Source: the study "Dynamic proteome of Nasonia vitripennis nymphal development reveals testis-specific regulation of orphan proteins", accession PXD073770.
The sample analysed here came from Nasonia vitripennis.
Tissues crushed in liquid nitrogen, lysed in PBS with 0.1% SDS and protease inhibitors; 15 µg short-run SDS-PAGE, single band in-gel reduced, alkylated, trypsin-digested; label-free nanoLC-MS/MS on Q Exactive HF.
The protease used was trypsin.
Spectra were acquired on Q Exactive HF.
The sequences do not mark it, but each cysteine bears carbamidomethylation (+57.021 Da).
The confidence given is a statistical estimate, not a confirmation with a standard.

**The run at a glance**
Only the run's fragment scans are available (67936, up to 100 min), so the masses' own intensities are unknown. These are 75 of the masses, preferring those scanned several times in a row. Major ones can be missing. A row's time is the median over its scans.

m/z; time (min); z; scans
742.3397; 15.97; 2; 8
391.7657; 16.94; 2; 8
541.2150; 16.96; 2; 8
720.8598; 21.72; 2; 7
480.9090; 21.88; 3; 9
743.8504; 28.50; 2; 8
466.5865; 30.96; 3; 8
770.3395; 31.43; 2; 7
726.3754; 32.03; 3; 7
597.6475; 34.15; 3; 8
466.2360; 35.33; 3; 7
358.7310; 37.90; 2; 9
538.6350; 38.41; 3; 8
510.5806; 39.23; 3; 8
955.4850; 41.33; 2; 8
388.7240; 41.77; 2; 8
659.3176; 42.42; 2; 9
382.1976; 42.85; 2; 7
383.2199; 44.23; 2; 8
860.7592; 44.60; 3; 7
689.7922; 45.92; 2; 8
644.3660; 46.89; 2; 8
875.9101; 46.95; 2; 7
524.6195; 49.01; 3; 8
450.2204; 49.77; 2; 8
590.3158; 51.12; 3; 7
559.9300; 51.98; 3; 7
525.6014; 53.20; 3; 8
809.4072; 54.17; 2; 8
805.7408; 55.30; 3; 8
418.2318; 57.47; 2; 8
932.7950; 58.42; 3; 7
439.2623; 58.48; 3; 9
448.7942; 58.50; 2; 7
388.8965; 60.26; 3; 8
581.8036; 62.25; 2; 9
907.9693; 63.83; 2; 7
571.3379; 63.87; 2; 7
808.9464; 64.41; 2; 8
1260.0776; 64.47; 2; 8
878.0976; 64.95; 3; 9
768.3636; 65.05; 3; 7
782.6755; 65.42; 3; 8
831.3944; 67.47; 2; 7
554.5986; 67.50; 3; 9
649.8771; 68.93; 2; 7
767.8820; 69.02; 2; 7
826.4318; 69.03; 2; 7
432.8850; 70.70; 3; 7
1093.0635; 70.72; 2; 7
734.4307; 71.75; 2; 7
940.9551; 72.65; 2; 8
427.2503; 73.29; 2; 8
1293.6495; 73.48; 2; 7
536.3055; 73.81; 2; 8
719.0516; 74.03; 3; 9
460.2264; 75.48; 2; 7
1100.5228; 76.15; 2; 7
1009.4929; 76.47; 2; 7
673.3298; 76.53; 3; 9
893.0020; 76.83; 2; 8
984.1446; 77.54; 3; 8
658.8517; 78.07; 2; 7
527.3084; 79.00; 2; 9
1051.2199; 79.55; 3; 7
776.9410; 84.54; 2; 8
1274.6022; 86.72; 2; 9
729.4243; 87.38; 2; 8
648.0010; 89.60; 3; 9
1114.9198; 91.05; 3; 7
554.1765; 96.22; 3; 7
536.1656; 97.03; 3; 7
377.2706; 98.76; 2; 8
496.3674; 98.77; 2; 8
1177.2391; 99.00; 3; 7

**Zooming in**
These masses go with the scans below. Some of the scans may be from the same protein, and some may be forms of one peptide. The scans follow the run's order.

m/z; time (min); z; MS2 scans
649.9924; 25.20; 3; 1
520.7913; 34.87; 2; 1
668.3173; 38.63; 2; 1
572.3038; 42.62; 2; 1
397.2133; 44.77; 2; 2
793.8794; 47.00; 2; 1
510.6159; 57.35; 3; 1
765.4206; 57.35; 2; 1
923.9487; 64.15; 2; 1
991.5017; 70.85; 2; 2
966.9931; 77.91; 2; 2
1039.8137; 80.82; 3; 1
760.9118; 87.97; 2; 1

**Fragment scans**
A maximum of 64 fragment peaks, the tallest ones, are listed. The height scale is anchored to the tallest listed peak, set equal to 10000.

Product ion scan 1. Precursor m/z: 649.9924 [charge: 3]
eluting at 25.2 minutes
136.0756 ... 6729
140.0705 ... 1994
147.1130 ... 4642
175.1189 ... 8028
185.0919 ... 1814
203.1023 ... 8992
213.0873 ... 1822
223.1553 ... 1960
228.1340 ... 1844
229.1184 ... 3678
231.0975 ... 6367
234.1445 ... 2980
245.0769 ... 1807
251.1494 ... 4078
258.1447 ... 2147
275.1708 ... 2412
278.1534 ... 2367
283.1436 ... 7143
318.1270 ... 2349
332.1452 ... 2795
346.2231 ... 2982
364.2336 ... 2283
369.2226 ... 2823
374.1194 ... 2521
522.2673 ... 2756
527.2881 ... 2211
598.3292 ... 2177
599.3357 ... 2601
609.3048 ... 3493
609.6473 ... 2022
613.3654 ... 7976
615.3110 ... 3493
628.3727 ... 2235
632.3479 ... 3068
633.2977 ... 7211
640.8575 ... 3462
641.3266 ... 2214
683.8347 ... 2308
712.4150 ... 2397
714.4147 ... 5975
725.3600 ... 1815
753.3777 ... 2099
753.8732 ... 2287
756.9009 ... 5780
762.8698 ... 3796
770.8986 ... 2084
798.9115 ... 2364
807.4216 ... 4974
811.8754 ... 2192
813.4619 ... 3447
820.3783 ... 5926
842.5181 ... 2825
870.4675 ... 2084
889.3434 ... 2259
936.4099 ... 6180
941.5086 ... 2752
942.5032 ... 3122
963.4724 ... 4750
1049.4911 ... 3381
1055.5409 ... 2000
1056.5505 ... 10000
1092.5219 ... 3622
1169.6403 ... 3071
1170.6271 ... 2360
Ion assignments: 963.4724 y8, 147.1130 y1, 1092.5219 y9, 275.1708 y2, 753.8732 y13++ isotope, 258.1447 y2-NH3, 753.3777 y13++, 725.3600 b7-H2O
Candidate: QSVQSVNIESTEDQKQK (good)
Source protein: ABC1 atypical kinase-like domain-containing protein (A0A7M7QK82)

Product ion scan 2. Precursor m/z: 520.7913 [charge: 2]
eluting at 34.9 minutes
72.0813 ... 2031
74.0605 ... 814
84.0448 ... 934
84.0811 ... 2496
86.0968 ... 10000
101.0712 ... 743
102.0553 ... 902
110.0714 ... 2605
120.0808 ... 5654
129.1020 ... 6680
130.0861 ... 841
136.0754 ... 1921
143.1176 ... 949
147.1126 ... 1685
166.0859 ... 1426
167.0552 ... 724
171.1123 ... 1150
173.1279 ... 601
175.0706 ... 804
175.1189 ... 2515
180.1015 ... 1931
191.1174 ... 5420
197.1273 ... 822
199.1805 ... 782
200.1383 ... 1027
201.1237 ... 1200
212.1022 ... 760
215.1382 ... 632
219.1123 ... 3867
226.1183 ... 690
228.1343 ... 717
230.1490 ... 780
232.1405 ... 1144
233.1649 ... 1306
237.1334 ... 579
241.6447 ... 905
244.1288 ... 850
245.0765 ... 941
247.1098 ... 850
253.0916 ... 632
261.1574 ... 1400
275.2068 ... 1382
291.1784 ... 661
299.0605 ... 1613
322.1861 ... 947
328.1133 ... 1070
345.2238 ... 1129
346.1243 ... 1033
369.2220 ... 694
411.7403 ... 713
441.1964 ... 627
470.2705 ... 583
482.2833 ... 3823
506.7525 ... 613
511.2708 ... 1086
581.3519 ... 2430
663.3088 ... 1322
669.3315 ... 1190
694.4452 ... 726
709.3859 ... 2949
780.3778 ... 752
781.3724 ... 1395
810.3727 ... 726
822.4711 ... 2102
Ion assignments: 86.0968 L/I immonium, 129.1020 y1-H2O, 120.0808 F immonium, 191.1174 a2, 219.1123 b2, 709.3859 y6, 84.0811 K-NH3 immonium, 822.4711 y7, 72.0813 V immonium, 136.0754 Y immonium, 147.1126 y1, 275.2068 y2, 130.0861 y1-NH3, 411.7403 y7++
Candidate: AFLGYVDKK (firm)
Source protein: long-chain-fatty-acid--CoA ligase (A0A7M7G598)

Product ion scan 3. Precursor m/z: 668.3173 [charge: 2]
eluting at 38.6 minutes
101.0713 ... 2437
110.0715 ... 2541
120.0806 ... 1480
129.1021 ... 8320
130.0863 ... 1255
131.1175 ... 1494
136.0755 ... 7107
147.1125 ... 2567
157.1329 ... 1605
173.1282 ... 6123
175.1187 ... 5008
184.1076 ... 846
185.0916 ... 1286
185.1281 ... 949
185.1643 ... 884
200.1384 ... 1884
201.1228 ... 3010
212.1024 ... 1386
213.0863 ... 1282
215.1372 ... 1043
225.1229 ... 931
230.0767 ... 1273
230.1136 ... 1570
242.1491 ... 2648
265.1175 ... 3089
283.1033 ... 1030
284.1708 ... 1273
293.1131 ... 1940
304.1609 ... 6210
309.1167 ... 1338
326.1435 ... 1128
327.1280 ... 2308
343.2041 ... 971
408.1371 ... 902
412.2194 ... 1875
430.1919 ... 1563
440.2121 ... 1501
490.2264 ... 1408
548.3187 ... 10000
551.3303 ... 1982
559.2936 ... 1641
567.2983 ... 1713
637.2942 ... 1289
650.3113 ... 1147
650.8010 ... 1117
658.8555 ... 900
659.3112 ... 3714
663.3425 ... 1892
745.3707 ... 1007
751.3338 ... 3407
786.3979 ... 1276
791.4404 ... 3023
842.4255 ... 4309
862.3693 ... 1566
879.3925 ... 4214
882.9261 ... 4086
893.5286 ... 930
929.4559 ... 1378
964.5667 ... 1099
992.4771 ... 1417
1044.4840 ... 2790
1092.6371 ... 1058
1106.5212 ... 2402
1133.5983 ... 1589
Ion assignments: 304.1609 y2, 175.1187 y1, 879.3925 y7, 659.3112 precursor-H2O++, 751.3338 y6, 101.0713 a1, 1106.5212 y9, 327.1280 b3-NH3, 230.1136 b2, 862.3693 y7-NH3, 440.2121 b4-NH3, 120.0806 F immonium, 992.4771 y8, 490.2264 y4, 212.1024 b2-H2O, 637.2942 y5, 213.0863 b2-NH3, 326.1435 b3-H2O
Candidate: QTNIQNFADER (firm)
Source protein: ABC1 atypical kinase-like domain-containing protein (A0A7M7QK82)

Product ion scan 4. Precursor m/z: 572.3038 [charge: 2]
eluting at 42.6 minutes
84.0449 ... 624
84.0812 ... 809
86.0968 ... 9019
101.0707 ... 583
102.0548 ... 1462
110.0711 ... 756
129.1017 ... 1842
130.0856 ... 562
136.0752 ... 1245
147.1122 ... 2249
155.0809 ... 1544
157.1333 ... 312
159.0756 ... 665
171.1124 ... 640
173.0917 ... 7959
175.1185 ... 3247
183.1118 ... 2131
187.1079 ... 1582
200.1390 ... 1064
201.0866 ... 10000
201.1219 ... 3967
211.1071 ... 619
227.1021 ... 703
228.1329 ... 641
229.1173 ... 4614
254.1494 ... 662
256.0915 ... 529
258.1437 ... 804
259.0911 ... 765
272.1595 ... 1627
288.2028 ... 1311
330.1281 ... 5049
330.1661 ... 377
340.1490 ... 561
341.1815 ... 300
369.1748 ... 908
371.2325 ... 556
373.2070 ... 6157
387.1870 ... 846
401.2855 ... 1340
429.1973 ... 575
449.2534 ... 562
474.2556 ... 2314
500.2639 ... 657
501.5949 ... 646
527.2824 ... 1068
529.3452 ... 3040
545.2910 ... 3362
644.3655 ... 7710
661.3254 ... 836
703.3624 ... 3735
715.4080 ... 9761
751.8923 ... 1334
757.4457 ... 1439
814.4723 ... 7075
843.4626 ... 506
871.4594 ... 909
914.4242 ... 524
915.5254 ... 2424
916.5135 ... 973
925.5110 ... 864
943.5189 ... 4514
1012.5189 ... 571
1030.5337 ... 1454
Ion assignments: 201.0866 b2, 715.4080 y6, 86.0968 L/I immonium, 173.0917 a2, 644.3655 y5, 814.4723 y7, 330.1281 b3, 943.5189 y8, 175.1185 y1, 529.3452 y4, 102.0548 E immonium, 401.2855 y3, 288.2028 y2, 925.5110 y8-H2O, 259.0911 int. EE, 171.1124 int. VA, 84.0449 E-H2O immonium, 101.0707 Q immonium, 429.1973 b4
Candidate: AEEVADQIIR (firm)
Source protein: Surfeit locus protein 4 homolog (A0A7M6W5M7)
Likely also present: LDTGLVATPEK, 2+, precursor 572.32. Ions: 147.1122 y1, 229.1173 b2, 330.1661 b3, 373.2070 y3, 387.1870 b4, 474.2556 y4, 545.2910 y5, 757.4457 y7, 1030.5337 y10

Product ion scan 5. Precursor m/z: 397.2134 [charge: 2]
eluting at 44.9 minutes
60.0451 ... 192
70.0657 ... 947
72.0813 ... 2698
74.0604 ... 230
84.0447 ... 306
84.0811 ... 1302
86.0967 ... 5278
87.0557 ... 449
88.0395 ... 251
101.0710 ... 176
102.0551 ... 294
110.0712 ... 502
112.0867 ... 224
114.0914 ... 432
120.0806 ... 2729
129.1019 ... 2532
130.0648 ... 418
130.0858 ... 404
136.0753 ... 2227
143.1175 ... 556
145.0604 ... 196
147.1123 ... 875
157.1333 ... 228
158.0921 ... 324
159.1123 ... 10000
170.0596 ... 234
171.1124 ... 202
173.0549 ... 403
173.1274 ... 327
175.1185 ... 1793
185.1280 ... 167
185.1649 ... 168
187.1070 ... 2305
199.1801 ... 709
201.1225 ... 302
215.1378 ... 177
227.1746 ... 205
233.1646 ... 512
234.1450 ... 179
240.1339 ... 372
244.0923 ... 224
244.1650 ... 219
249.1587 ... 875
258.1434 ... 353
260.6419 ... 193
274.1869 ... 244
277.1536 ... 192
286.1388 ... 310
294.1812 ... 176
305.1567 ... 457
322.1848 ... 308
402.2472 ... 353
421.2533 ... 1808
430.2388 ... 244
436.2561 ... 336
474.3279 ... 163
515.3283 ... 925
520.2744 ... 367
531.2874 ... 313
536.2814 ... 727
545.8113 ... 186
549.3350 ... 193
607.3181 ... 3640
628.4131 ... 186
Ion assignments: 159.1123 a2, 607.3181 y5, 120.0806 F immonium, 72.0813 V immonium, 187.1070 b2, 421.2533 y3, 175.1185 y1, 536.2814 y4, 143.1175 int. VA-CO, 305.1567 y2-NH3, 240.1339 b3-H2O, 258.1434 b3, 158.0921 y1-NH3, 286.1388 int. VAD, 322.1848 y2, 88.0395 D immonium, 112.0867 R-NH3 immonium, 171.1124 int. VA, 60.0451 a1
Candidate: SVADVFR (firm)
Source protein: long-chain-fatty-acid--CoA ligase (A0A7M7G598)

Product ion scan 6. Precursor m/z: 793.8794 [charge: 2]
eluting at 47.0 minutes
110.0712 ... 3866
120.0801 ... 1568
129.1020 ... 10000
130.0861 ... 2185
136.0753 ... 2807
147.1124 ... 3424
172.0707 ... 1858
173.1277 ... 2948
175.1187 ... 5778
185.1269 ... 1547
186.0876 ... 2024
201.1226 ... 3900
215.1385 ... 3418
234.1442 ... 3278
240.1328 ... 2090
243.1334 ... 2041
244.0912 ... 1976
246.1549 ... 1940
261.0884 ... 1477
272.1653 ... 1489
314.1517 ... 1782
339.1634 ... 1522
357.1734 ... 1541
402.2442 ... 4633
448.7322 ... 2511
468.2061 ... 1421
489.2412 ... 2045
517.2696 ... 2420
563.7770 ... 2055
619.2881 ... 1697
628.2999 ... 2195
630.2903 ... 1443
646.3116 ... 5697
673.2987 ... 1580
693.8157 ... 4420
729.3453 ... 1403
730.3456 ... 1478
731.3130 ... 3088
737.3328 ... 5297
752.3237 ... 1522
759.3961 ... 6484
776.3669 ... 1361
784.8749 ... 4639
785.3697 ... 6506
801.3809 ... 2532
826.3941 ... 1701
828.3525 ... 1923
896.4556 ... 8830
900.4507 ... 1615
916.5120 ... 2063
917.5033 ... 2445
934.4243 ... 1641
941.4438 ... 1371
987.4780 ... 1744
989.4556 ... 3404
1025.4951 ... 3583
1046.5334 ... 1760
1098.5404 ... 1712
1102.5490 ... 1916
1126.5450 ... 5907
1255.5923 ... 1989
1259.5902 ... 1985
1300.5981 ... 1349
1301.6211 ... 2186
Ion assignments: 896.4556 y7, 785.3697 precursor-NH3++, 759.3961 y6, 1126.5450 y9, 175.1187 y1, 646.3116 y5, 737.3328 y12++, 784.8749 precursor-H2O++, 402.2442 y3, 693.8157 y11++, 201.1226 b2, 110.0712 H immonium, 1025.4951 y8, 215.1385 int. LE-CO, 173.1277 a2, 448.7322 y7++, 517.2696 y4, 628.2999 y10++, 563.7770 y9++, 243.1334 int. LE, 1255.5923 y10, 828.3525 b7, 314.1517 b3-H2O, 619.2881 y10-H2O++, 261.0884 int. ME, 941.4438 b8
Candidate: LSMETEHLEDNLR (firm)
Source protein: 39S ribosomal protein L1, mitochondrial (A0A7M7LJM4)

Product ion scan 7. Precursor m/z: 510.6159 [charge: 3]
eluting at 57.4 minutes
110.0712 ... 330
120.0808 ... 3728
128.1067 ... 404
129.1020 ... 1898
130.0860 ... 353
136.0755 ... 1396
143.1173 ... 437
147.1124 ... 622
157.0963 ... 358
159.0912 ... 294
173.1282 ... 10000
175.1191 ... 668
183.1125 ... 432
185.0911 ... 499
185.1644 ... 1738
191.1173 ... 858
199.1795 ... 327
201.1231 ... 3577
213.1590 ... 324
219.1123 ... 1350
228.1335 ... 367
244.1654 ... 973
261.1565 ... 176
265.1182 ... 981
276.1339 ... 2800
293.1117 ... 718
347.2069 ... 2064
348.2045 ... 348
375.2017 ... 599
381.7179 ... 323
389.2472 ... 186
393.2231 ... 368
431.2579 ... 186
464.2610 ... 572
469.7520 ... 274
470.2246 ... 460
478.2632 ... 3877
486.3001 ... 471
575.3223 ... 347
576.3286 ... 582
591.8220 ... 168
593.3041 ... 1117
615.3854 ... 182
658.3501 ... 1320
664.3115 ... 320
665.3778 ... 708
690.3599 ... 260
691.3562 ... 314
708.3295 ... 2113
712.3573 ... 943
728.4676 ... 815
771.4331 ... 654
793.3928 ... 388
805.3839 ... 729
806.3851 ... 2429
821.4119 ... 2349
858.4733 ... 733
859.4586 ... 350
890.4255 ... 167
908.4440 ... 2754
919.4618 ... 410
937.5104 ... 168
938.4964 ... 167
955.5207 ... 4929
Ion assignments: 173.1282 a2, 955.5207 y9, 478.2632 y9++, 120.0808 F immonium, 201.1231 b2, 276.1339 int. FAG, 129.1020 y1-H2O, 219.1123 int. FA, 658.3501 y6, 244.1654 y2, 191.1173 int. FA-CO, 858.4733 y8, 771.4331 y7, 147.1124 y1, 375.2017 int. FAGV, 185.0911 int. PS, 486.3001 y4, 470.2246 int. PSLGD, 183.1125 b2-H2O, 228.1335 int. AGV, 157.0963 int. GV, 130.0860 y1-NH3, 575.3223 b6, 469.7520 y9-NH3++, 591.8220 y12++, 937.5104 y9-H2O, 938.4964 y9-NH3
Candidate: SLFAGVPSLGDNKPK (firm)
Source protein: Surfeit locus protein 4 homolog (A0A7M6W5M7)
Likely also present: ISLDEAAFR, 2+, precursor 511.27. Ions: 175.1191 y1, 393.2231 y3, 464.2610 y4, 593.3041 y5, 708.3295 y6, 821.4119 y7, 908.4440 y8

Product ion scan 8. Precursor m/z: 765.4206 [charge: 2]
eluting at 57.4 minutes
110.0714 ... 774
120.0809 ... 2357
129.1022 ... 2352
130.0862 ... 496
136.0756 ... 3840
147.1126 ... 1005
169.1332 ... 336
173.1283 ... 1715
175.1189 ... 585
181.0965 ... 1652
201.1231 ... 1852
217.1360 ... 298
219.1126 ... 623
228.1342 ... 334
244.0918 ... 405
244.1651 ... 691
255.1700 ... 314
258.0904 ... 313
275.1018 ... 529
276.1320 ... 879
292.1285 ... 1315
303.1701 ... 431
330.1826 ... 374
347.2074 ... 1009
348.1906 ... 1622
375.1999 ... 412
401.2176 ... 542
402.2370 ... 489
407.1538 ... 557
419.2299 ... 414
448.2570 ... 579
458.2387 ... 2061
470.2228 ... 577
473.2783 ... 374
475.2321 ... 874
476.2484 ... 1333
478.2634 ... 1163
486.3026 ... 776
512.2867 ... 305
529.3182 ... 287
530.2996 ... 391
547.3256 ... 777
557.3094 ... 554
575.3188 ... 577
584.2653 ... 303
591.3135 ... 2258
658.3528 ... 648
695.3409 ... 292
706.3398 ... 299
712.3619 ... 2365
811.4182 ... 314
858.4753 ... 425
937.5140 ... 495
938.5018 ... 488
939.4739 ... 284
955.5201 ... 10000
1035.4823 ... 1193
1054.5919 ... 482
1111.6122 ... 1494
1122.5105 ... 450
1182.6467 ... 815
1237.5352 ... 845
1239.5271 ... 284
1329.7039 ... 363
The same neutral mass as scan 7, at another charge and at about the same time. The peaks in common include that scan's b6, y1, y2, y4, y6, y8, y9 and y9++.
Ion assignments: 955.5201 y9, 120.0809 F immonium, 129.1022 y1-H2O, 458.2387 b5-H2O, 201.1231 b2, 173.1283 a2, 348.1906 b3, 1111.6122 y11, 476.2484 b5, 478.2634 y9++, 147.1126 y1, 276.1320 int. FAG, 1182.6467 y12, 547.3256 a6, 486.3026 y4, 244.1651 y2, 658.3528 y6, 219.1126 int. FA, 448.2570 a5, 575.3188 b6, 470.2228 int. PSLGD, 557.3094 b6-H2O, 401.2176 b4-H2O, 130.0862 y1-NH3, 937.5140 y9-H2O, 938.5018 y9-NH3, 1054.5919 y10, 858.4753 y8, 419.2299 b4, 375.1999 int. FAGV, 330.1826 b3-H2O, 1329.7039 y13, 228.1342 int. AGV, 584.2653 int. PSLGDN
Candidate: SLFAGVPSLGDNKPK (firm)
Source protein: Surfeit locus protein 4 homolog (A0A7M6W5M7)

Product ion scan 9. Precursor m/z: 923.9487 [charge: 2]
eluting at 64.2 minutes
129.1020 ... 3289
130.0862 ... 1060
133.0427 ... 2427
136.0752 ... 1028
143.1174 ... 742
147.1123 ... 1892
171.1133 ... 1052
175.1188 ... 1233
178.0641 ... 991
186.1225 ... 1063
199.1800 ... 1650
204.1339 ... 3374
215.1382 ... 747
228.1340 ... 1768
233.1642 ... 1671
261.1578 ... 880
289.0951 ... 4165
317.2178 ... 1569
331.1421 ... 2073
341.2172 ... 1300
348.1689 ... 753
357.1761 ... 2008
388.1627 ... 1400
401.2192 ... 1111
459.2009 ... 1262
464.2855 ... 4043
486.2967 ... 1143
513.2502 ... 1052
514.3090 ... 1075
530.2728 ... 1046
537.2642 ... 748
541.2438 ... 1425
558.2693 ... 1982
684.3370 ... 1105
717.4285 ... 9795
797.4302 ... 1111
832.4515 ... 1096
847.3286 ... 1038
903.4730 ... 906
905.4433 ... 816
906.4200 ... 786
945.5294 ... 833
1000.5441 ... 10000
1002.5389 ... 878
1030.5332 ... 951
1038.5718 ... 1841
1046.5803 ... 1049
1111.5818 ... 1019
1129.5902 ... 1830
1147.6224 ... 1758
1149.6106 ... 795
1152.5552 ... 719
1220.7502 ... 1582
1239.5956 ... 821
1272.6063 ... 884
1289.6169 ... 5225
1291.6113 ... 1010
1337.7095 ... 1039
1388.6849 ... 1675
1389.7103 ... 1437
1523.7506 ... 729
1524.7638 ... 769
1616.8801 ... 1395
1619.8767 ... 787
Ion assignments: 1000.5441 y10, 717.4285 y7, 1289.6169 y12, 289.0951 int. CQ, 464.2855 y4, 204.1339 y2, 129.1020 y1-H2O, 133.0427 C(cam) immonium, 331.1421 b3, 558.2693 b5, 147.1123 y1, 1129.5902 y11, 228.1340 int. QV, 1388.6849 y13, 233.1642 int. FI-CO, 317.2178 y3, 541.2438 b5-NH3, 388.1627 int. CQV, 459.2009 b4, 401.2192 int. PGVF, 186.1225 y2-H2O, 130.0862 y1-NH3, 171.1133 b2, 530.2728 a5, 1111.5818 y11-H2O, 261.1578 int. FI, 537.2642 int. PGEPGV, 143.1174 a2
Candidate: GLCQVCEPGEPGVFIGK (firm)
Source protein: long-chain-fatty-acid--CoA ligase (A0A7M7G598)

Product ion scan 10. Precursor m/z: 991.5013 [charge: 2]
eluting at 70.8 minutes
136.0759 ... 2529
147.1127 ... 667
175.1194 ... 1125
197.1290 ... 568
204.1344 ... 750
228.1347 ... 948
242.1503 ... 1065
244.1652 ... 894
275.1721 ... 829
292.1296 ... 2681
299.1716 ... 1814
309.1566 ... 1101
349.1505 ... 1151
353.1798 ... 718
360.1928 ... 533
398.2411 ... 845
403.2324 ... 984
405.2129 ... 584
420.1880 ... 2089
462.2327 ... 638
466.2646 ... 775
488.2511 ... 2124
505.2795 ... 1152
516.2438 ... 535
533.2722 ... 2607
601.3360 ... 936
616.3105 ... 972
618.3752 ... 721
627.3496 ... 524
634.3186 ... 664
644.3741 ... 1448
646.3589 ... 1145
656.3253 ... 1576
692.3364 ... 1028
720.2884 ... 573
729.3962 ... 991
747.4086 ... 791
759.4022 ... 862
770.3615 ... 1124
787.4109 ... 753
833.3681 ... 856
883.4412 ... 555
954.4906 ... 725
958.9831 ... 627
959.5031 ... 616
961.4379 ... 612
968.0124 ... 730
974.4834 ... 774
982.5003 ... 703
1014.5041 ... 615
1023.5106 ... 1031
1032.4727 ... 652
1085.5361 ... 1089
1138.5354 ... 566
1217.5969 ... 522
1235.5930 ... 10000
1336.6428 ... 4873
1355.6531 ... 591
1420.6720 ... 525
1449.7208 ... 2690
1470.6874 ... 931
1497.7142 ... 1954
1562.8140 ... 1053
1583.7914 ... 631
Ion assignments: 1235.5930 y11, 1336.6428 y12, 1449.7208 y13, 292.1296 b3, 533.2722 b5, 136.0759 Y immonium, 420.1880 b4, 644.3741 y6, 505.2795 a5, 349.1505 int. GYQ, 646.3589 b6, 242.1503 int. QL, 1562.8140 y14, 1023.5106 y9, 729.3962 b7-H2O, 403.2324 y4, 759.4022 y7, 275.1721 y3, 747.4086 b7, 204.1344 y2, 982.5003 precursor-H2O++, 147.1127 y1, 462.2327 int. GYQL, 405.2129 int. YQL, 720.2884 int. PDTYDQ, 1138.5354 y10, 516.2438 b5-NH3, 627.3496 y6-NH3, 1217.5969 y11-H2O
Candidate: AGYQLLTPDTYDQIQAGK (firm)
Source protein: long-chain-fatty-acid--CoA ligase (A0A7M7G598)

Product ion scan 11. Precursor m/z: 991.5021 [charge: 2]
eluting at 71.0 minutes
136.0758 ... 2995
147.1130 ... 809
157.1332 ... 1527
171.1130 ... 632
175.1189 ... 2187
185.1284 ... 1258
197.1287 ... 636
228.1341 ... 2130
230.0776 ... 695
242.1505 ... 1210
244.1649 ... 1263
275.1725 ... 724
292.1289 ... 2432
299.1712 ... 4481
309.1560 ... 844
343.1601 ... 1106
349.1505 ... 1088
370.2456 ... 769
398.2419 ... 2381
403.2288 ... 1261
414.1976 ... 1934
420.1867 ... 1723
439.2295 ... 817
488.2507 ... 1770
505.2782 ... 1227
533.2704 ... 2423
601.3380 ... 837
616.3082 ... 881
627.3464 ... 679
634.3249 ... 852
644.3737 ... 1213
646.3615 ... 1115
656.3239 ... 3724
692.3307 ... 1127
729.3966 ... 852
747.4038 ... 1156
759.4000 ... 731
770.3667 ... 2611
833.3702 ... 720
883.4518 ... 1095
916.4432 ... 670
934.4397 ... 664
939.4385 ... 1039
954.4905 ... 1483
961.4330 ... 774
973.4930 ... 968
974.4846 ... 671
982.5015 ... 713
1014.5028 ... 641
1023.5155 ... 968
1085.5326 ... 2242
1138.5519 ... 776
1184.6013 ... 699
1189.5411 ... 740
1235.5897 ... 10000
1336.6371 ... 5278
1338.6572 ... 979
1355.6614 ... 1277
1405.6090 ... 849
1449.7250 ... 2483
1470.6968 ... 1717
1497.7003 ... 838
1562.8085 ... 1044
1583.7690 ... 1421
Same precursor as scan 10 and at about the same time. Shared peaks include scan 10's y6, y7, y9, y10, y11, y12, y13 and y14.
Ion assignments: 1235.5897 y11, 1336.6371 y12, 136.0758 Y immonium, 1449.7250 y13, 292.1289 b3, 533.2704 b5, 420.1867 b4, 403.2288 y4, 505.2782 a5, 644.3737 y6, 242.1505 int. QL, 747.4038 b7, 646.3615 b6, 349.1505 int. GYQ, 1562.8085 y14, 1023.5155 y9, 729.3966 b7-H2O, 147.1130 y1, 1138.5519 y10, 759.4000 y7, 275.1725 y3, 982.5015 precursor-H2O++, 627.3464 y6-NH3
Candidate: AGYQLLTPDTYDQIQAGK (good)
Source protein: long-chain-fatty-acid--CoA ligase (A0A7M7G598)

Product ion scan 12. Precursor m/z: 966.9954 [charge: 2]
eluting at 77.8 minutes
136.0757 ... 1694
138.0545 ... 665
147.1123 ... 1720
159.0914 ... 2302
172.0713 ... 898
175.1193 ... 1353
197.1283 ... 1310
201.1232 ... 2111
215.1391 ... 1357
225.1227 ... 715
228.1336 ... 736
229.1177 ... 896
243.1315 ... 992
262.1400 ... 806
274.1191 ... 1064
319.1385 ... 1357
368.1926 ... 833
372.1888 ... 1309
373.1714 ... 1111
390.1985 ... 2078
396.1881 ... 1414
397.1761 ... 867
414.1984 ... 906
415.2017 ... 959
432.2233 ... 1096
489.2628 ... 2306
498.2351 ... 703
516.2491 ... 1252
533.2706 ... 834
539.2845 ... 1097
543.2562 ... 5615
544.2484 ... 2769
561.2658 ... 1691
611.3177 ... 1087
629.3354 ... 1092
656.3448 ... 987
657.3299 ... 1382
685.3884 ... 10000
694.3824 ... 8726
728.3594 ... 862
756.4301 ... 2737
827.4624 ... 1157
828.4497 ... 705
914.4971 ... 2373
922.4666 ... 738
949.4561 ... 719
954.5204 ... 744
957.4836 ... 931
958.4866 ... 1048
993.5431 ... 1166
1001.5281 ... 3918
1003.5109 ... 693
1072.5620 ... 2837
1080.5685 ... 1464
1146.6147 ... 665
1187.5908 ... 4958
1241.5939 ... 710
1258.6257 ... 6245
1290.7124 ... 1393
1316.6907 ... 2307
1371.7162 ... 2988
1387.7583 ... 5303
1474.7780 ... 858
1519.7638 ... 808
Ion assignments: 685.3884 y6, 1258.6257 y13, 543.2562 b5-H2O, 1187.5908 y12, 1001.5281 y10, 1371.7162 y14, 1072.5620 y11, 756.4301 y7, 914.4971 y9, 489.2628 y4, 390.1985 y3, 147.1123 y1, 561.2658 b5, 396.1881 b4-H2O, 657.3299 b6-NH3, 215.1391 a2, 319.1385 int. GNF, 197.1283 int. PV, 372.1888 y3-H2O, 827.4624 y8, 373.1714 y3-NH3, 539.2845 int. PVVQD, 432.2233 int. LGNF, 243.1315 b2, 656.3448 b6-H2O, 957.4836 precursor-H2O++, 414.1984 b4, 172.0713 int. GN, 397.1761 b4-NH3, 728.3594 b7-NH3, 533.2706 a5, 262.1400 y2, 228.1336 int. VQ, 225.1227 b2-H2O, 1241.5939 y13-NH3
Candidate: ELGNFLADASSAAPVVQDK at M+1 (firm)
Source protein: long-chain-fatty-acid--CoA ligase (A0A7M7G598)

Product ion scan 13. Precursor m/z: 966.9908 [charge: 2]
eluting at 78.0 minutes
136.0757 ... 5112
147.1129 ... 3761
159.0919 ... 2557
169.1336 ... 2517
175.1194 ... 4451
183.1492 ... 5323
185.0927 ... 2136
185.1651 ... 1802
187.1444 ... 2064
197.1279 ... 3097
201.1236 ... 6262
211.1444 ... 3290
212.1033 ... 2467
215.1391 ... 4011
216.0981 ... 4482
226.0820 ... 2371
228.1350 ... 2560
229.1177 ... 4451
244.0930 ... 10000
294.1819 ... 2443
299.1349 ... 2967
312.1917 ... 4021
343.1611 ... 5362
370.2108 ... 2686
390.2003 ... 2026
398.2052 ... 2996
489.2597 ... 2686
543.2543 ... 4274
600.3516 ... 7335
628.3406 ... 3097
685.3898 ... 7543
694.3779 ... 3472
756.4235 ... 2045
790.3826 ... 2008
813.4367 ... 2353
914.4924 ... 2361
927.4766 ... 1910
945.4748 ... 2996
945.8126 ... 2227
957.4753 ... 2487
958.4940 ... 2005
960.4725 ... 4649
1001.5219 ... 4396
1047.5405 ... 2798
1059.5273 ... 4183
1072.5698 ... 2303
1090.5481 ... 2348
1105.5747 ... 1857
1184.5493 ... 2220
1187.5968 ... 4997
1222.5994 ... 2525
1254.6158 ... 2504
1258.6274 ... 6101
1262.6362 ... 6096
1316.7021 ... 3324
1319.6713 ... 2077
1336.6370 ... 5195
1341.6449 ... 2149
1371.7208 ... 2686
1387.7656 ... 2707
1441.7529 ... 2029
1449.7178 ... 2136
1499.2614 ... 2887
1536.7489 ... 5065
Ion assignments: 685.3898 y6, 1258.6274 y13, 343.1611 int. VQD, 1187.5968 y12, 1001.5219 y10, 543.2543 b5-H2O, 215.1391 a2, 147.1129 y1, 489.2597 y4, 1371.7208 y14, 957.4753 precursor-H2O++, 914.4924 y9, 1072.5698 y11, 756.4235 y7, 390.2003 y3
Candidate: ELGNFLADASSAAPVVQDK at M+1 (firm)
Source protein: long-chain-fatty-acid--CoA ligase (A0A7M7G598)

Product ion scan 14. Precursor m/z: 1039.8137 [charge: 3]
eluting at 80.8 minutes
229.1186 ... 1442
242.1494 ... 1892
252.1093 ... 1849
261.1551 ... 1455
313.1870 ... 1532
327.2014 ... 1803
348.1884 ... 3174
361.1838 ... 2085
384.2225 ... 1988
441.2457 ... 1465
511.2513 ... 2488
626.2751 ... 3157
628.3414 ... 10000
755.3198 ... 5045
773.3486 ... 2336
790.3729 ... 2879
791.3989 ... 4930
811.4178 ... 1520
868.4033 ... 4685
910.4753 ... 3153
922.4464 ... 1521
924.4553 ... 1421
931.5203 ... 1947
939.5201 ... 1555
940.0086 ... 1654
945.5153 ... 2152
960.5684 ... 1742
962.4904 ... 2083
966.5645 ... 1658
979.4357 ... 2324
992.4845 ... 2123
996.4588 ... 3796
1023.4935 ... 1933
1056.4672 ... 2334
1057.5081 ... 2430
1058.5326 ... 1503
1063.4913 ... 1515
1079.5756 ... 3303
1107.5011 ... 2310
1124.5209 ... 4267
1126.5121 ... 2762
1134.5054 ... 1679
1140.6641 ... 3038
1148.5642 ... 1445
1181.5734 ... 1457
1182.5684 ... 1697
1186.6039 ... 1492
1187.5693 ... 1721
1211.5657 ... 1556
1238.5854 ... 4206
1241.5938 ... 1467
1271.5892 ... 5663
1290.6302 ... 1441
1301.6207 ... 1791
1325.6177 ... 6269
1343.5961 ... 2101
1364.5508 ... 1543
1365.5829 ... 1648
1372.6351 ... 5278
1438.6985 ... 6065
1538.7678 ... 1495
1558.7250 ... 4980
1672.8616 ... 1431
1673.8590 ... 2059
Ion assignments: 1271.5892 y10, 1372.6351 y11, 755.3198 y6, 1558.7250 b13, 868.4033 y7, 1124.5209 y9, 996.4588 y8, 348.1884 y3, 626.2751 y5, 910.4753 b8, 511.2513 y4, 979.4357 y8-NH3, 1107.5011 y9-NH3, 327.2014 int. PTK, 1301.6207 b11, 811.4178 b7, 1186.6039 b10, 441.2457 b4, 1181.5734 b19++, 261.1551 y2
Candidate: NPTKPCLVFEDQEWTFQQIEDYSNK at M+1 (good)
Source protein: long-chain-fatty-acid--CoA ligase (A0A7M7G598)

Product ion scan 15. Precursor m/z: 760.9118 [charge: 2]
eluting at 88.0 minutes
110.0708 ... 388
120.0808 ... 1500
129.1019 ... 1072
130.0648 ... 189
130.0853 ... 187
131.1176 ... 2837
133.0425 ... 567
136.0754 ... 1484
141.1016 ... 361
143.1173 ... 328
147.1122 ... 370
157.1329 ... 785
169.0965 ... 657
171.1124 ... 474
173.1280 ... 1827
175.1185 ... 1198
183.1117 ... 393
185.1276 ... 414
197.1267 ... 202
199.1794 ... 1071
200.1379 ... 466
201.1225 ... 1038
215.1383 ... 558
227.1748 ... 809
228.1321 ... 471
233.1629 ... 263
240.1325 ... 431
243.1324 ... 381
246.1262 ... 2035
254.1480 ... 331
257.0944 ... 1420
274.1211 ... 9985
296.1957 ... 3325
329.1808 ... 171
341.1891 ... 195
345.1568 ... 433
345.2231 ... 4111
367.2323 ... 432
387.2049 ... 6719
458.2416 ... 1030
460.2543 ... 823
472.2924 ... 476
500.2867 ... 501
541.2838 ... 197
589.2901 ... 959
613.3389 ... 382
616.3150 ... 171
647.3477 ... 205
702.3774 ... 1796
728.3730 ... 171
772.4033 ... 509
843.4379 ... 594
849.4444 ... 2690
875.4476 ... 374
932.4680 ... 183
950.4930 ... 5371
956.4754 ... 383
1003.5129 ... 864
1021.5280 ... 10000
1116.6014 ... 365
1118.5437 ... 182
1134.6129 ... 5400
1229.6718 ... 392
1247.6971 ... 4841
Ion assignments: 1021.5280 y9, 274.1211 b2, 387.2049 b3, 1134.6129 y10, 950.4930 y8, 1247.6971 y11, 345.2231 y3, 849.4444 y7, 246.1262 a2, 702.3774 y6, 120.0808 F immonium, 175.1185 y1, 199.1794 int. LI-CO, 458.2416 int. CLIA, 589.2901 y5, 1003.5129 y9-H2O, 460.2543 y4, 227.1748 int. LI, 157.1329 int. IA-CO, 133.0425 C(cam) immonium, 215.1383 int. LE-CO, 500.2867 b4, 472.2924 a4, 171.1124 int. GL, 185.1276 int. IA, 243.1324 int. LE, 1116.6014 y10-H2O, 143.1173 int. GL-CO
Candidate: LCLIATFLEDGLR (firm)
Source protein: Surfeit locus protein 4 homolog (A0A7M6W5M7)
Likely also present: APAVGIDLGTTYSCVGVFQHGK, 3+, precursor 759.71. Ions: 147.1122 y1, 169.0965 b2, 240.1325 b3, 616.3150 y5, 772.4033 y7, 1118.5437 y10

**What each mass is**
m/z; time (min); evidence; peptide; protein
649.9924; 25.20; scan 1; QSVQSVNIESTEDQKQK; ABC1 atypical kinase-like domain-containing protein (A0A7M7QK82)
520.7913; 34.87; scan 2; AFLGYVDKK; long-chain-fatty-acid--CoA ligase (A0A7M7G598)
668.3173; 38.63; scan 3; QTNIQNFADER; ABC1 atypical kinase-like domain-containing protein (A0A7M7QK82)
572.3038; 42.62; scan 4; AEEVADQIIR; Surfeit locus protein 4 homolog (A0A7M6W5M7)
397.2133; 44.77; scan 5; SVADVFR; long-chain-fatty-acid--CoA ligase (A0A7M7G598)
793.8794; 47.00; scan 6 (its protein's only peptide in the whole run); LSMETEHLEDNLR; 39S ribosomal protein L1, mitochondrial (A0A7M7LJM4) (rests on one peptide)
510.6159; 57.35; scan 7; SLFAGVPSLGDNKPK; Surfeit locus protein 4 homolog (A0A7M6W5M7)
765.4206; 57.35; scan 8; SLFAGVPSLGDNKPK; Surfeit locus protein 4 homolog (A0A7M6W5M7)
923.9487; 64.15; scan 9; GLCQVCEPGEPGVFIGK; long-chain-fatty-acid--CoA ligase (A0A7M7G598)
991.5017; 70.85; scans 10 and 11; AGYQLLTPDTYDQIQAGK; long-chain-fatty-acid--CoA ligase (A0A7M7G598)
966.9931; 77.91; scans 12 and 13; ELGNFLADASSAAPVVQDK at M+1; long-chain-fatty-acid--CoA ligase (A0A7M7G598)
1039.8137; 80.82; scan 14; NPTKPCLVFEDQEWTFQQIEDYSNK at M+1; long-chain-fatty-acid--CoA ligase (A0A7M7G598)
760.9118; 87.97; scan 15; LCLIATFLEDGLR; Surfeit locus protein 4 homolog (A0A7M6W5M7)

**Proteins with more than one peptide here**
- Scans 1 and 3: 2 peptides of ABC1 atypical kinase-like domain-containing protein (A0A7M7QK82). These scans cover residues 37-47 and 226-242 of its 701 residues.
- Scans 2, 5, 9, 10, 11, 12, 13 and 14: 6 peptides of long-chain-fatty-acid--CoA ligase (A0A7M7G598). These scans cover residues 194-200, 206-230, 335-353, 552-568, 577-585 and 740-757 of its 760 residues.
- Scans 4, 7, 8 and 15: 3 peptides of Surfeit locus protein 4 homolog (A0A7M6W5M7). These scans cover residues 10-19, 31-43 and 140-154 of its 269 residues.